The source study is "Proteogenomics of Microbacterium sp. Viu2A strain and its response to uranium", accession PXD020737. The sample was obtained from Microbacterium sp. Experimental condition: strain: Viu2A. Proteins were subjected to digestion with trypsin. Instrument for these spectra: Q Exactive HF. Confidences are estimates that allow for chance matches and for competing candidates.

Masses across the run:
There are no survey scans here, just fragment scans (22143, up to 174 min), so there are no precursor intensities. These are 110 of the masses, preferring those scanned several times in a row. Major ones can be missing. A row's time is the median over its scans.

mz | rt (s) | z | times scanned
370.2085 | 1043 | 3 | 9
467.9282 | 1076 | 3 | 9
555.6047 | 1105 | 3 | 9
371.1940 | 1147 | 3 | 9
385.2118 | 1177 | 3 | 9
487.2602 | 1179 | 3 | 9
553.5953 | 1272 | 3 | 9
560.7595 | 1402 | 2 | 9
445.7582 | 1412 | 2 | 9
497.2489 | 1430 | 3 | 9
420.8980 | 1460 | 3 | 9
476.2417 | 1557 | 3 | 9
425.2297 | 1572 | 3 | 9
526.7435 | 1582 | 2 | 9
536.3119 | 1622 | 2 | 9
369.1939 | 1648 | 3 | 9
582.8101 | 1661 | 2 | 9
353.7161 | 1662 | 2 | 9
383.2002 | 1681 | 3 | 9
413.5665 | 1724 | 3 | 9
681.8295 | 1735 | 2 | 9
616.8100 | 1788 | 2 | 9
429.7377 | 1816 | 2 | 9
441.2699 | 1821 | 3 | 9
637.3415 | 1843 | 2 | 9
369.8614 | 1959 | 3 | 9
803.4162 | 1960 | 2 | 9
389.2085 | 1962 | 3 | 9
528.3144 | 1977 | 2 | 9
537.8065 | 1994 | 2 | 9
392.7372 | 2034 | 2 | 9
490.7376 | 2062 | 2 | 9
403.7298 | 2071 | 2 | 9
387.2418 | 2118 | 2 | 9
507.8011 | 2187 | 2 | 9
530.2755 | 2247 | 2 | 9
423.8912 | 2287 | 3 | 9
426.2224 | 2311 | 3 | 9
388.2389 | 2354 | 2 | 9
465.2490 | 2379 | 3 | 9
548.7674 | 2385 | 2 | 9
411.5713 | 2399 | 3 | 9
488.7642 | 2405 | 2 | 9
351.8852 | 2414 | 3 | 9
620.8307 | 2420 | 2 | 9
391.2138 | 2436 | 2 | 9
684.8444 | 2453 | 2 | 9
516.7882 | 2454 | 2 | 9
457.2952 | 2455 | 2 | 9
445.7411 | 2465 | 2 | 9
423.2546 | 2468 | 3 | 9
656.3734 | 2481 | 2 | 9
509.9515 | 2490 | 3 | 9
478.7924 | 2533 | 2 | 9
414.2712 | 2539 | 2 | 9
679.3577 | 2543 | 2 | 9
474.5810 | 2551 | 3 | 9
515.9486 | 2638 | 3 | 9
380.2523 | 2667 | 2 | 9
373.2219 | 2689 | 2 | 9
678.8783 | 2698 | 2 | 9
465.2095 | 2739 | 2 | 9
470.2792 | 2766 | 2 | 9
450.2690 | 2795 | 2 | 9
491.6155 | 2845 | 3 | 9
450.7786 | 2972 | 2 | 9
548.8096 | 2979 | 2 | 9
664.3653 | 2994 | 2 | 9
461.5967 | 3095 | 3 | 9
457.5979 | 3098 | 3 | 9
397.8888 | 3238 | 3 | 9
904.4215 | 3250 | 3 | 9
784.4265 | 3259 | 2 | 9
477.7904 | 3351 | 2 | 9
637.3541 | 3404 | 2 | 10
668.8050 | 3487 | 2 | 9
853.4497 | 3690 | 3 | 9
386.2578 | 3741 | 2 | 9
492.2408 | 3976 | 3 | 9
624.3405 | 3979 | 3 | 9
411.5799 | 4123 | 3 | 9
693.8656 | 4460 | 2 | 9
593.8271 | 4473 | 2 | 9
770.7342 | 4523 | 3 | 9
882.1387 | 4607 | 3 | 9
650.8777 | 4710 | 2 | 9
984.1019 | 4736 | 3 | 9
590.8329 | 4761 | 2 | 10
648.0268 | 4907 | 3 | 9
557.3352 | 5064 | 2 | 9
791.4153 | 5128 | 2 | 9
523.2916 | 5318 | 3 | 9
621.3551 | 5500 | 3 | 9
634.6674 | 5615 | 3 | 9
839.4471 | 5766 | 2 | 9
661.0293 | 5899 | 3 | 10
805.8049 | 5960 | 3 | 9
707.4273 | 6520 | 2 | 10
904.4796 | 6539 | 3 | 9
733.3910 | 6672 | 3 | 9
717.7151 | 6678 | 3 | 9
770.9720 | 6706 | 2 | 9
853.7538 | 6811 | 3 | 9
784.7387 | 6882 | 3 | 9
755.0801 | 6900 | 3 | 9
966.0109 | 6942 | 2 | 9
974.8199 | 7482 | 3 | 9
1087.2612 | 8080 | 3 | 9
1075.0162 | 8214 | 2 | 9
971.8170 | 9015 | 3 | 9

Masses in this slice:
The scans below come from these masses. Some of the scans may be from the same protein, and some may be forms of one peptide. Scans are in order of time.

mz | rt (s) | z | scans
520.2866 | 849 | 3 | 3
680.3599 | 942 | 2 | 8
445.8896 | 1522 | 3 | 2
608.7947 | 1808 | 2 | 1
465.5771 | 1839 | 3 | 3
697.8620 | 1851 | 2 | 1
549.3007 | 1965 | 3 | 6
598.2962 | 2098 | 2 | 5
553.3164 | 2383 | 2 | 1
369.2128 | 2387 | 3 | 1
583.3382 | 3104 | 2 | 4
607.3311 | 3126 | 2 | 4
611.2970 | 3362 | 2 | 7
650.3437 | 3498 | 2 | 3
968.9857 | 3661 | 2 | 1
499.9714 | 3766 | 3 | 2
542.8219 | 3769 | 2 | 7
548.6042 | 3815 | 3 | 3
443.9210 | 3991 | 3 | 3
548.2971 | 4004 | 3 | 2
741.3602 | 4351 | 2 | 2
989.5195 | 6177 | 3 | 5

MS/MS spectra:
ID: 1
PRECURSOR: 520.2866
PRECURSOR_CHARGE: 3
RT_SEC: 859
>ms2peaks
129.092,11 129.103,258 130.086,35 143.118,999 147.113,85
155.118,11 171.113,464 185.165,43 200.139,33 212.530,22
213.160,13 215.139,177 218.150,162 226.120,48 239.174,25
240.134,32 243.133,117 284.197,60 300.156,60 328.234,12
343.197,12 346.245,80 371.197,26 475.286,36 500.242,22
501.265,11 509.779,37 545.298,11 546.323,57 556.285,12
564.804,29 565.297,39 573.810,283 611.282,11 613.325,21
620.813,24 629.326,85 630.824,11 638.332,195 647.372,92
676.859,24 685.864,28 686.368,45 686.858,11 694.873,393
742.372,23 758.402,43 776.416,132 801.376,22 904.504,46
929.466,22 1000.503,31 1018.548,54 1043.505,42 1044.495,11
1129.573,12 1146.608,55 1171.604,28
Labelled peaks:
y1: 147.113
y2: 218.150
y3: 346.245
y4: 475.286
y5: 546.323
y6: 647.372
y7: 776.416
y8: 904.504
y9: 1018.548
y9(2+): 509.779
y10(2+): 545.298
y11: 1146.608
y11(2+): 573.810
y12(2+): 638.332
y13(2+): 694.873
b2: 171.113
b3: 284.197
y1-18: 129.103
y1-17: 130.086
y2-18: 200.139
y3-18: 328.234
y7-18: 758.402
y9-17(2+): 501.265
y11-18(2+): 564.804
y11-17(2+): 565.297
y12-18(2+): 629.326
y13-18(2+): 685.864
a2: 143.118
int VL-28: 185.165
int VL: 213.160
int LE-28: 215.139
int LE: 243.133
int LEG: 300.156
y13-18(2+)+i: 686.368
Top hit: AVLEGANKETAEKAK
P(correct): 0.99
Alternatives: none found
Source protein: 50S ribosomal protein L7/L12 (rplL, A0ACD4B4M9, Microbacterium maritypicum)

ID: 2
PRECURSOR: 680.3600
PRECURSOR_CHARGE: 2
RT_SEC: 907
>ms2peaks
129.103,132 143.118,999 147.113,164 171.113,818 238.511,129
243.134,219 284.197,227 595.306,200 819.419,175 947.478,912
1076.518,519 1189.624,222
Relative to scan 1, this peptide measures about 199.13 Da lighter. Recurring here: scan 1's b2, b3 and y1. Shifted by that mass, divided by the ion's charge: scan 1's y9 to 819.419 (y7 here), y11 to 947.478 (y9 here), y13(2+) to 595.306 (y11(2+) here).
Labelled peaks:
y1: 147.113
y7: 819.419
y9: 947.478
y10: 1076.518
y11(2+): 595.306
b2: 171.113
b3: 284.197
y1-18: 129.103
a2: 143.118
int LE: 243.134
Top hit: AVLEGANKETAEK
P(correct): 0.90
Alternatives: none found
Source protein: 50S ribosomal protein L7/L12 (rplL, A0ACD4B4M9, Microbacterium maritypicum)

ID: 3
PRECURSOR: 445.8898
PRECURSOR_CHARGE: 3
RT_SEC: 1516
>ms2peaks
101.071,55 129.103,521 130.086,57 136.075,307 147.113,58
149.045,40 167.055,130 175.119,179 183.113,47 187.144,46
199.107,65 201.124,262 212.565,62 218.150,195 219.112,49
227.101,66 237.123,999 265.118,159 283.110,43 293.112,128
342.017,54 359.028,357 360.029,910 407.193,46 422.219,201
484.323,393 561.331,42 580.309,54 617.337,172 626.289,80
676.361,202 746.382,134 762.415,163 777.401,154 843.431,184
Labelled peaks:
y1: 147.113
y2: 218.150
y6: 617.337
y7: 746.382
y8: 843.431
y8(2+): 422.219
b2: 265.118
y1-18: 129.103
y1-17: 130.086
y2-17: 201.124
a2: 237.123
int PE-28: 199.107
int PE: 227.101
int YE: 293.112
int PEAGRD: 626.289
Y immonium: 136.075
Top hit: TYEVPEAGRDAK
P(correct): 0.99
Alternatives: none found
Source protein: DNA gyrase subunit A (gyrA, A0A4Y4B5T4, Microbacterium maritypicum)

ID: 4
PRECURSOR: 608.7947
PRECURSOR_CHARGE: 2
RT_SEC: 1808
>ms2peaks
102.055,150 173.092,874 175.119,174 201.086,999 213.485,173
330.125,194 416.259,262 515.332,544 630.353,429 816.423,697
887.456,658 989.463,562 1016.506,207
Labelled peaks:
y1: 175.119
y4: 416.259
y5: 515.332
y6: 630.353
y8: 816.423
y9: 887.456
y10: 1016.506
b2: 201.086
b3: 330.125
a2: 173.092
E immonium: 102.055
Top hit: AEEAGEDVAAVR
P(correct): 0.99
Alternatives: none found
Source protein: Acyl-CoA carboxylase subunit beta (PWF71_05670, A0AAJ5VDB9, Microbacterium maritypicum)

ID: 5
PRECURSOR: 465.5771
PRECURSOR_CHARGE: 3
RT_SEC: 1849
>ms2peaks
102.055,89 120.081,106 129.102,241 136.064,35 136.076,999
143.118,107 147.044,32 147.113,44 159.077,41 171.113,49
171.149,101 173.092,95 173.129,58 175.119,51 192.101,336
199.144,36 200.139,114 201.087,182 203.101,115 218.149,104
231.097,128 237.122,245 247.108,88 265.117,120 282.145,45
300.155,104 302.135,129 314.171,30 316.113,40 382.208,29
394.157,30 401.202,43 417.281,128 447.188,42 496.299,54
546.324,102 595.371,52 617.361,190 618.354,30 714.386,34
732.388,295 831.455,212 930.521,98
Labelled peaks:
y1: 147.113
y2: 218.149
y4: 417.281
y5: 546.324
y6: 617.361
y7: 732.388
y8: 831.455
y9: 930.521
b2: 265.117
b3: 394.157
y1-18: 129.102
y2-18: 200.139
y7-18: 714.386
b2-18: 247.108
b4-18: 447.188
a2: 237.122
int AV-28: 143.118
int AV: 171.113
int VV-28: 171.149
int EA-28: 173.092
int VV: 199.144
int EA: 201.087
int TE-28: 203.101
int TE: 231.097
int EAV-18: 282.145
int EAV: 300.155
int TEA: 302.135
int VVD: 314.171
int DAE: 316.113
int TEAV: 401.202
E immonium: 102.055
Y immonium: 136.076
Top hit: YTEAVVDAEAKAK
P(correct): 0.99
Alternatives: none found
Source protein: Acyl-CoA carboxylase subunit beta (PWF71_05670, A0AAJ5VDB9, Microbacterium maritypicum)

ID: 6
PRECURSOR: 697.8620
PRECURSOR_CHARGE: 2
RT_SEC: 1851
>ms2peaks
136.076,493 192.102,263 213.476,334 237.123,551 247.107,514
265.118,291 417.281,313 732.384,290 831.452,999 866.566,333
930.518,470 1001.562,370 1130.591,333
The same neutral mass as scan 5, in a different charge state and at about the same time. Shared peaks include scan 5's b2, y4, y7, y8 and y9.
Labelled peaks:
y4: 417.281
y7: 732.384
y8: 831.452
y9: 930.518
y10: 1001.562
y11: 1130.591
b2: 265.118
b2-18: 247.107
a2: 237.123
Y immonium: 136.076
Top hit: YTEAVVDAEAKAK
P(correct): 0.99
Alternatives: none found
Source protein: Acyl-CoA carboxylase subunit beta (PWF71_05670, A0AAJ5VDB9, Microbacterium maritypicum)

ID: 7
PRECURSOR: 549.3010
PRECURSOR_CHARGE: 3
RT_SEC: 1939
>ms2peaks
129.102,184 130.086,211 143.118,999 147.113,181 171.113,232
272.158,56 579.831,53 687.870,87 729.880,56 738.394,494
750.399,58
Labelled peaks:
y1: 147.113
y9(2+): 579.831
y11(2+): 687.870
y12(2+): 738.394
b2: 171.113
b3: 272.158
b13(2+): 750.399
y1-18: 129.102
y1-17: 130.086
y12-17(2+): 729.880
a2: 143.118
Top hit: GLTTDSERRQELIK
P(correct): 0.90
Alternatives: none found
Source protein: DNA-directed RNA polymerase subunit beta' (rpoC, A0A4Y4B5L0, Microbacterium maritypicum)

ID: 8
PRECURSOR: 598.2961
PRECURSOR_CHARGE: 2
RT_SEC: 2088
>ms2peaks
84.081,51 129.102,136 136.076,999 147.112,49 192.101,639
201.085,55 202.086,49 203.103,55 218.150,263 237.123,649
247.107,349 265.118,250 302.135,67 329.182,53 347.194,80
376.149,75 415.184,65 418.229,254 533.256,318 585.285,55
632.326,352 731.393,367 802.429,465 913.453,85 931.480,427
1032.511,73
Compared with scan 6, the neutral mass is about 199.13 Da lighter. Shared peaks include scan 6's b2. Shifted by that mass: scan 6's y4 to 218.150 (y2 here), y7 to 533.256 (y5 here), y8 to 632.326 (y6 here), y9 to 731.393 (y7 here), y10 to 802.429 (y8 here).
Labelled peaks:
y1: 147.112
y2: 218.150
y3: 347.194
y4: 418.229
y5: 533.256
y6: 632.326
y7: 731.393
y8: 802.429
y9: 931.480
y10: 1032.511
b2: 265.118
y1-18: 129.102
y3-18: 329.182
b2-18: 247.107
b3-18: 376.149
a2: 237.123
int EA: 201.085
int TEA: 302.135
int VDAE: 415.184
K-17 immonium: 84.081
Y immonium: 136.076
Top hit: YTEAVVDAEAK
P(correct): 0.99
Alternatives: none found
Source protein: Acyl-CoA carboxylase subunit beta (PWF71_05670, A0AAJ5VDB9, Microbacterium maritypicum)

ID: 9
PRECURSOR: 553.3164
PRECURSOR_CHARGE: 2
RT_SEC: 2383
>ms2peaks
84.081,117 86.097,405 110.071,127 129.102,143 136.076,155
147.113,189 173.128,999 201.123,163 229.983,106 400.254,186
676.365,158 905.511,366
Labelled peaks:
y1: 147.113
y4: 400.254
y6: 676.365
y8: 905.511
b2: 201.123
y1-18: 129.102
a2: 173.128
K-17 immonium: 84.081
L/I immonium: 86.097
Top hit: SITKEFPGVK
P(correct): 0.90
Alternatives: none found
Source protein: Sugar ABC transporter ATP-binding protein (gguA, A0ACD4BAS7, Microbacterium maritypicum)

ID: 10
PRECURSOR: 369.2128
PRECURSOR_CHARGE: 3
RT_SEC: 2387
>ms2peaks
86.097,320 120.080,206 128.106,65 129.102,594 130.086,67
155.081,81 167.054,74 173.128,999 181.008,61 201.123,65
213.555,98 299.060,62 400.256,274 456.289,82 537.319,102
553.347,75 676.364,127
Same neutral mass as scan 9, in a different charge state and at about the same time. Shared peaks include scan 9's b2, y4 and y6.
Labelled peaks:
y4: 400.256
y6: 676.364
b2: 201.123
y1-18: 129.102
y1-17: 130.086
a2: 173.128
int PG: 155.081
L/I immonium: 86.097
F immonium: 120.080
Top hit: SITKEFPGVK
P(correct): 0.90
Alternatives: none found
Source protein: Sugar ABC transporter ATP-binding protein (gguA, A0ACD4BAS7, Microbacterium maritypicum)

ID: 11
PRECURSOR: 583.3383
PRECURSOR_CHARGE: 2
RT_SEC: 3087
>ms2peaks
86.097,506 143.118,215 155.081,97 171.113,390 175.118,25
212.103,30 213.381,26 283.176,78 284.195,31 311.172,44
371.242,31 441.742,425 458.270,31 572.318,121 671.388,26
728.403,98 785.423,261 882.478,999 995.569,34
Labelled peaks:
y1: 175.118
y3: 371.242
y4: 458.270
y5: 572.318
y6: 671.388
y7: 728.403
y8: 785.423
y9: 882.478
y9(2+): 441.742
y10: 995.569
b2: 171.113
b3: 284.195
a2: 143.118
int PG: 155.081
int PGG: 212.103
int PGGV: 311.172
L/I immonium: 86.097
Top hit: AVIPGGVNSPVR
P(correct): 0.99
Alternatives: none found
Source protein: Glutamate-1-semialdehyde 2,1-aminomutase (hemL, A0AAD3X307, Microbacterium maritypicum)

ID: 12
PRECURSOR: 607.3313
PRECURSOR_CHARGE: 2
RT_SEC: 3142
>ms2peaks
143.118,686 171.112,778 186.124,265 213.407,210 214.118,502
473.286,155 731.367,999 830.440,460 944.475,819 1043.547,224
Labelled peaks:
y4: 473.286
y6: 731.367
y7: 830.440
y8: 944.475
y9: 1043.547
b2: 171.112
a2: 143.118
int VN-28: 186.124
int VN: 214.118
Top hit: AVVNVEEIQGR
P(correct): 0.99
Alternatives: none found
Source protein: DNA gyrase subunit A (gyrA, A0A4Y4B5T4, Microbacterium maritypicum)

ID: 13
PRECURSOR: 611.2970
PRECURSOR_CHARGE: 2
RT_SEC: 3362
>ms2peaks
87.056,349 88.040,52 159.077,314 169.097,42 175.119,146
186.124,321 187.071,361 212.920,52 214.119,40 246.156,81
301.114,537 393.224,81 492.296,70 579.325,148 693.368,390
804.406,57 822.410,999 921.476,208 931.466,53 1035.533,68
Labelled peaks:
y1: 175.119
y2: 246.156
y3: 393.224
y4: 492.296
y5: 579.325
y6: 693.368
y7: 822.410
y8: 921.476
b2: 187.071
b3: 301.114
y7-18: 804.406
a1: 88.040
a2: 159.077
int NV-28: 186.124
int NV: 214.119
N immonium: 87.056
Top hit: DANVENSVFAR
P(correct): 0.99
Alternatives: none found
Source protein: DNA-directed RNA polymerase subunit beta' (rpoC, A0A4Y4B5L0, Microbacterium maritypicum)

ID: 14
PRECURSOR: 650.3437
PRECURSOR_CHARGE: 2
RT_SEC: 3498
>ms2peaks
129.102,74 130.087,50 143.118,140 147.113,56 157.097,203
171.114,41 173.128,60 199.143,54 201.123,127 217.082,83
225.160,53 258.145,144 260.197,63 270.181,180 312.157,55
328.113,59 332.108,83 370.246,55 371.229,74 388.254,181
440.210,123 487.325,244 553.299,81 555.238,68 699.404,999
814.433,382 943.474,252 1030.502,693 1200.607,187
Labelled peaks:
y1: 147.113
y2: 260.197
y3: 388.254
y4: 487.325
y6: 699.404
y7: 814.433
y8: 943.474
y9: 1030.502
y11: 1200.607
b2: 157.097
b3: 270.181
y1-17: 130.087
y3-18: 370.246
y3-17: 371.229
a2: 129.102
int GL-28: 143.118
int GL: 171.114
int LS-28: 173.128
int LS: 201.123
int SE: 217.082
int GLS: 258.145
int PDV: 312.157
int DPD: 328.113
int SED: 332.108
int PDVQ: 440.210
int PDVQI: 553.299
Top hit: VGLSEDPDVQIK
P(correct): 0.99
Alternatives: none found
Source protein: Sugar ABC transporter ATP-binding protein (gguA, A0ACD4BAS7, Microbacterium maritypicum)

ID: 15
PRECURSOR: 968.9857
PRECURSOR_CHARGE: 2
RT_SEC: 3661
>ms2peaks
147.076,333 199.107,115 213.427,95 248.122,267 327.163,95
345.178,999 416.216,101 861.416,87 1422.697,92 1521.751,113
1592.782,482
Labelled peaks:
y1: 147.076
y2: 248.122
y3: 345.178
y4: 416.216
b14: 1422.697
b15: 1521.751
b16: 1592.782
y3-18: 327.163
b9-18: 861.416
int PT: 199.107
Top hit: IAQHAAASEVLTDDVAPTQ
P(correct): 0.90
Alternatives: none found
Source protein: Ribosomal RNA small subunit methyltransferase A (rsmA, A0AAJ5SHP2, Microbacterium maritypicum)

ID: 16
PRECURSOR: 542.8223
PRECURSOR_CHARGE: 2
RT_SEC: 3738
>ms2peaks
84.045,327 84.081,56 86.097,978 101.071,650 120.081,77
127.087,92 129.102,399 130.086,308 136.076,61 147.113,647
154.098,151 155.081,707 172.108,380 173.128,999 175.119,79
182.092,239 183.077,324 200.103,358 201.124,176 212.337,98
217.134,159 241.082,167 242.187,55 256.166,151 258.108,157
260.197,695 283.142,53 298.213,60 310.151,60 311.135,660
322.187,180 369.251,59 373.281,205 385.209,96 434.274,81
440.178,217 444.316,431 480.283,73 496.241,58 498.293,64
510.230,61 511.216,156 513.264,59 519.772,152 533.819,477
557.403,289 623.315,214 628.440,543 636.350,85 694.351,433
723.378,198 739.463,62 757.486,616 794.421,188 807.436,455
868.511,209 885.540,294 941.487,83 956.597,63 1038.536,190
Labelled peaks:
y1: 147.113
y2: 260.197
y3: 373.281
y4: 444.316
y5: 557.403
y6: 628.440
y7: 757.486
y8: 885.540
b2: 200.103
y1-18: 129.102
y1-17: 130.086
y2-18: 242.187
y8-17: 868.511
b2-18: 182.092
b2-17: 183.077
b3-18: 310.151
b3-17: 311.135
b4-17: 440.178
b5-18: 510.230
b5-17: 511.216
b6-18: 623.315
b7-18: 694.351
b8-18: 807.436
a1: 101.071
a2: 172.108
precursor-18(2+): 533.819
int ALA: 256.166
int QE: 258.108
int LAI: 298.213
int ALAI: 369.251
int EALA: 385.209
E-18 immonium: 84.045
K-17 immonium: 84.081
L/I immonium: 86.097
Top hit: QAQEALAILK
P(correct): 0.99
Alternatives: none found
Source protein: 50S ribosomal protein L22 (rplV, A0ACD4B4S6, Microbacterium maritypicum)

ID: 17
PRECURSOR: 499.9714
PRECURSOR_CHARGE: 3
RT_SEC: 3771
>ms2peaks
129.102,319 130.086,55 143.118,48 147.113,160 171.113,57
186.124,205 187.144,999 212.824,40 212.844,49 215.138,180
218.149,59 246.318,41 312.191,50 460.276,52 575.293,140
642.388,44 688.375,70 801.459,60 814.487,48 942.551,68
Labelled peaks:
y1: 147.113
y2: 218.149
y4: 460.276
y7: 814.487
y8: 942.551
y12(2+): 642.388
b2: 215.138
y1-18: 129.102
y1-17: 130.086
a2: 187.144
int LG-28: 143.118
int LG: 171.113
int GK: 186.124
Top hit: TLGVGKQQLIEIAK
P(correct): 0.90
Alternatives: none found
Source protein: Sugar ABC transporter ATP-binding protein (gguA, A0ACD4BAS7, Microbacterium maritypicum)
Another precursor seems to contribute: TPLIAGNWK, 2+, precursor 500.28. Ions: b3 312.191, y5 575.293, y6 688.375, y7 801.459

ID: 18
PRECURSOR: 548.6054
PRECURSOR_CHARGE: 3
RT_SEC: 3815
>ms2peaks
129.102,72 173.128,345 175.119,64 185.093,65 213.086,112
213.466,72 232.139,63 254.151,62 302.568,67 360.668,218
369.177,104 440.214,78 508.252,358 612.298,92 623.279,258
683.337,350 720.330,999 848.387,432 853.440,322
Labelled peaks:
y1: 175.119
y2: 232.139
y4: 508.252
y5: 623.279
y6: 720.330
y6(2+): 360.668
y8: 848.387
b6: 612.298
b7: 683.337
b9: 853.440
int DP-28: 185.093
int DP: 213.086
int PGV: 254.151
int DPGV: 369.177
int PGVDA: 440.214
Top hit: KDPGVDALGAPDFEGR
P(correct): 0.99
Alternatives: none found
Source protein: Metal-dependent hydrolase (F6W70_06660, A0AAD3X4S2, Microbacterium maritypicum)

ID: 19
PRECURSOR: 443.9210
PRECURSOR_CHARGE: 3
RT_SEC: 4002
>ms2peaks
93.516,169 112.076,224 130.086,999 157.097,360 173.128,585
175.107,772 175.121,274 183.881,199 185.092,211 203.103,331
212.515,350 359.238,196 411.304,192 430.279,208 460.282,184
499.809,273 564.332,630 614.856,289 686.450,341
Labelled peaks:
y1: 175.121
y3: 359.238
y4: 430.279
y9(2+): 499.809
y10(2+): 564.332
y11(2+): 614.856
b2: 203.103
b2-18: 185.092
a2: 175.107
Top hit: TTEADRILAIAR
P(correct): 0.99
Alternatives: none found
Source protein: DNA gyrase subunit A (gyrA, A0A4Y4B5T4, Microbacterium maritypicum)

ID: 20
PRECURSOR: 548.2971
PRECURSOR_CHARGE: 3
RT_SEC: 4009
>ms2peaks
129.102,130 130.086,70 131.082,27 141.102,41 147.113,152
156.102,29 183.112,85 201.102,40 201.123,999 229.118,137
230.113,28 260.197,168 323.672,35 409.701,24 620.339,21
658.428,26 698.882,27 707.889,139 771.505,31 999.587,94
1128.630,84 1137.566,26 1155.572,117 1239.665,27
Labelled peaks:
y1: 147.113
y2: 260.197
y5: 658.428
y6: 771.505
y8: 999.587
y9: 1128.630
y12(2+): 707.889
b2: 229.118
y1-18: 129.102
y1-17: 130.086
y10-17: 1239.665
y10-17(2+): 620.339
y12-18(2+): 698.882
a2: 201.123
int TQ: 230.113
Top hit: DLGTQENNIRLELK
P(correct): 0.99
Alternatives: none found
Source protein: DNA-directed RNA polymerase subunit beta' (rpoC, A0A4Y4B5L0, Microbacterium maritypicum)

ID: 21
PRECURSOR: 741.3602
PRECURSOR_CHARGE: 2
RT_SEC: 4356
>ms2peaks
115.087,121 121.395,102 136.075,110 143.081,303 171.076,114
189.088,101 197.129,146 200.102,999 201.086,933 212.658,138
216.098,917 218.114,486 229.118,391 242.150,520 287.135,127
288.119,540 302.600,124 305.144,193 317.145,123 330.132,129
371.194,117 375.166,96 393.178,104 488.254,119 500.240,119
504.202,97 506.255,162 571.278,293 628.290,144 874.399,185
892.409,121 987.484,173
Labelled peaks:
y2: 218.114
y3: 305.144
b2: 143.081
b3: 242.150
b4: 371.194
b5: 500.240
b6: 571.278
b7: 628.290
b9: 892.409
y2-18: 200.102
y2-17: 201.086
y3-18: 287.135
y3-17: 288.119
b9-18: 874.399
b10-18: 987.484
a2: 115.087
int TS-18: 171.076
int TS: 189.088
int SQ: 216.098
int VE: 229.118
int TSQ: 317.145
int EEA: 330.132
int AGYT: 393.178
Y immonium: 136.075
Top hit: AAVEEAGYTLATSQA
P(correct): 0.99
Alternatives: none found
Source protein: HMA domain-containing protein (MLI01_32100, A0A4Y4B8W7, Microbacterium maritypicum)

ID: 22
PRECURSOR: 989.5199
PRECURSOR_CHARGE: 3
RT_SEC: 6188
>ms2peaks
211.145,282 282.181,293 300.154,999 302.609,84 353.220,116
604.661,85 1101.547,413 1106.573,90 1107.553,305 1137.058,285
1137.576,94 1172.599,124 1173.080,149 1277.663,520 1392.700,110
Labelled peaks:
y10: 1106.573
y20(2+): 1101.547
y21(2+): 1137.058
y22(2+): 1172.599
y24(2+): 1277.663
b3: 300.154
b22(2+): 1137.576
int LP: 211.145
int PIA: 282.181
int PIAA: 353.220
Top hit: GLELPIAAPNSQGELVRDANVENSVFAR
P(correct): 0.90
Alternatives: none found
Source protein: DNA-directed RNA polymerase subunit beta' (rpoC, A0A4Y4B5L0, Microbacterium maritypicum)

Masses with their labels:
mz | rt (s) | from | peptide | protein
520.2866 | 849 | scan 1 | AVLEGANKETAEKAK | rplL
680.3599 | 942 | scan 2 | AVLEGANKETAEK | rplL
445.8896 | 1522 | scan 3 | TYEVPEAGRDAK | gyrA
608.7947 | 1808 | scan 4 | AEEAGEDVAAVR | Acyl-CoA carboxylase subunit beta (A0AAJ5VDB9)
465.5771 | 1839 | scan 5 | YTEAVVDAEAKAK | Acyl-CoA carboxylase subunit beta (A0AAJ5VDB9)
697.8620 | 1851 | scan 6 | YTEAVVDAEAKAK | Acyl-CoA carboxylase subunit beta (A0AAJ5VDB9)
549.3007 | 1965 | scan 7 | GLTTDSERRQELIK | rpoC
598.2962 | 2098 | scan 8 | YTEAVVDAEAK | Acyl-CoA carboxylase subunit beta (A0AAJ5VDB9)
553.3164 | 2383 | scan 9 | SITKEFPGVK | gguA
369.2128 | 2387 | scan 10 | SITKEFPGVK | gguA
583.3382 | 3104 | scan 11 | AVIPGGVNSPVR | hemL
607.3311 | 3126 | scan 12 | AVVNVEEIQGR | gyrA
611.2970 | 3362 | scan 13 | DANVENSVFAR | rpoC
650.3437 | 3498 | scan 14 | VGLSEDPDVQIK | gguA
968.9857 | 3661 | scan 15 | IAQHAAASEVLTDDVAPTQ | rsmA
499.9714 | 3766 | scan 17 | TLGVGKQQLIEIAK | gguA
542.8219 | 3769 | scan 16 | QAQEALAILK | rplV
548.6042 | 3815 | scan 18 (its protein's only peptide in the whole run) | KDPGVDALGAPDFEGR | Metal-dependent hydrolase (A0AAD3X4S2) (rests on one peptide)
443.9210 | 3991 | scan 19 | TTEADRILAIAR | gyrA
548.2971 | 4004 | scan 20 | DLGTQENNIRLELK | rpoC
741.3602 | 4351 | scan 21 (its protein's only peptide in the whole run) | AAVEEAGYTLATSQA | HMA domain-containing protein (A0A4Y4B8W7) (rests on one peptide)
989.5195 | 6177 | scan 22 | GLELPIAAPNSQGELVRDANVENSVFAR | rpoC

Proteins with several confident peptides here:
- Scans 1 and 2: 2 peptides of 50S ribosomal protein L7/L12 (rplL, A0ACD4B4M9, Microbacterium maritypicum). These scans cover residues 100-114 of its 127 residues.
- Scans 3, 12 and 19: 3 peptides of DNA gyrase subunit A (gyrA, A0A4Y4B5T4, Microbacterium maritypicum). These scans cover residues 256-266, 582-593 and 808-819 of its 851 residues.
- Scans 4, 5, 6 and 8: 3 peptides of Acyl-CoA carboxylase subunit beta (PWF71_05670, A0AAJ5VDB9, Microbacterium maritypicum). These scans cover residues 24-36 and 461-472 of its 532 residues.
- Scans 7, 13, 20 and 22: 4 peptides of DNA-directed RNA polymerase subunit beta' (rpoC, A0A4Y4B5L0, Microbacterium maritypicum). These scans cover residues 147-160, 746-759 and 879-906 of its 1291 residues.
- Scans 9, 10, 14 and 17: 3 peptides of Sugar ABC transporter ATP-binding protein (gguA, A0ACD4BAS7, Microbacterium maritypicum). These scans cover residues 10-19 and 131-156 of its 513 residues.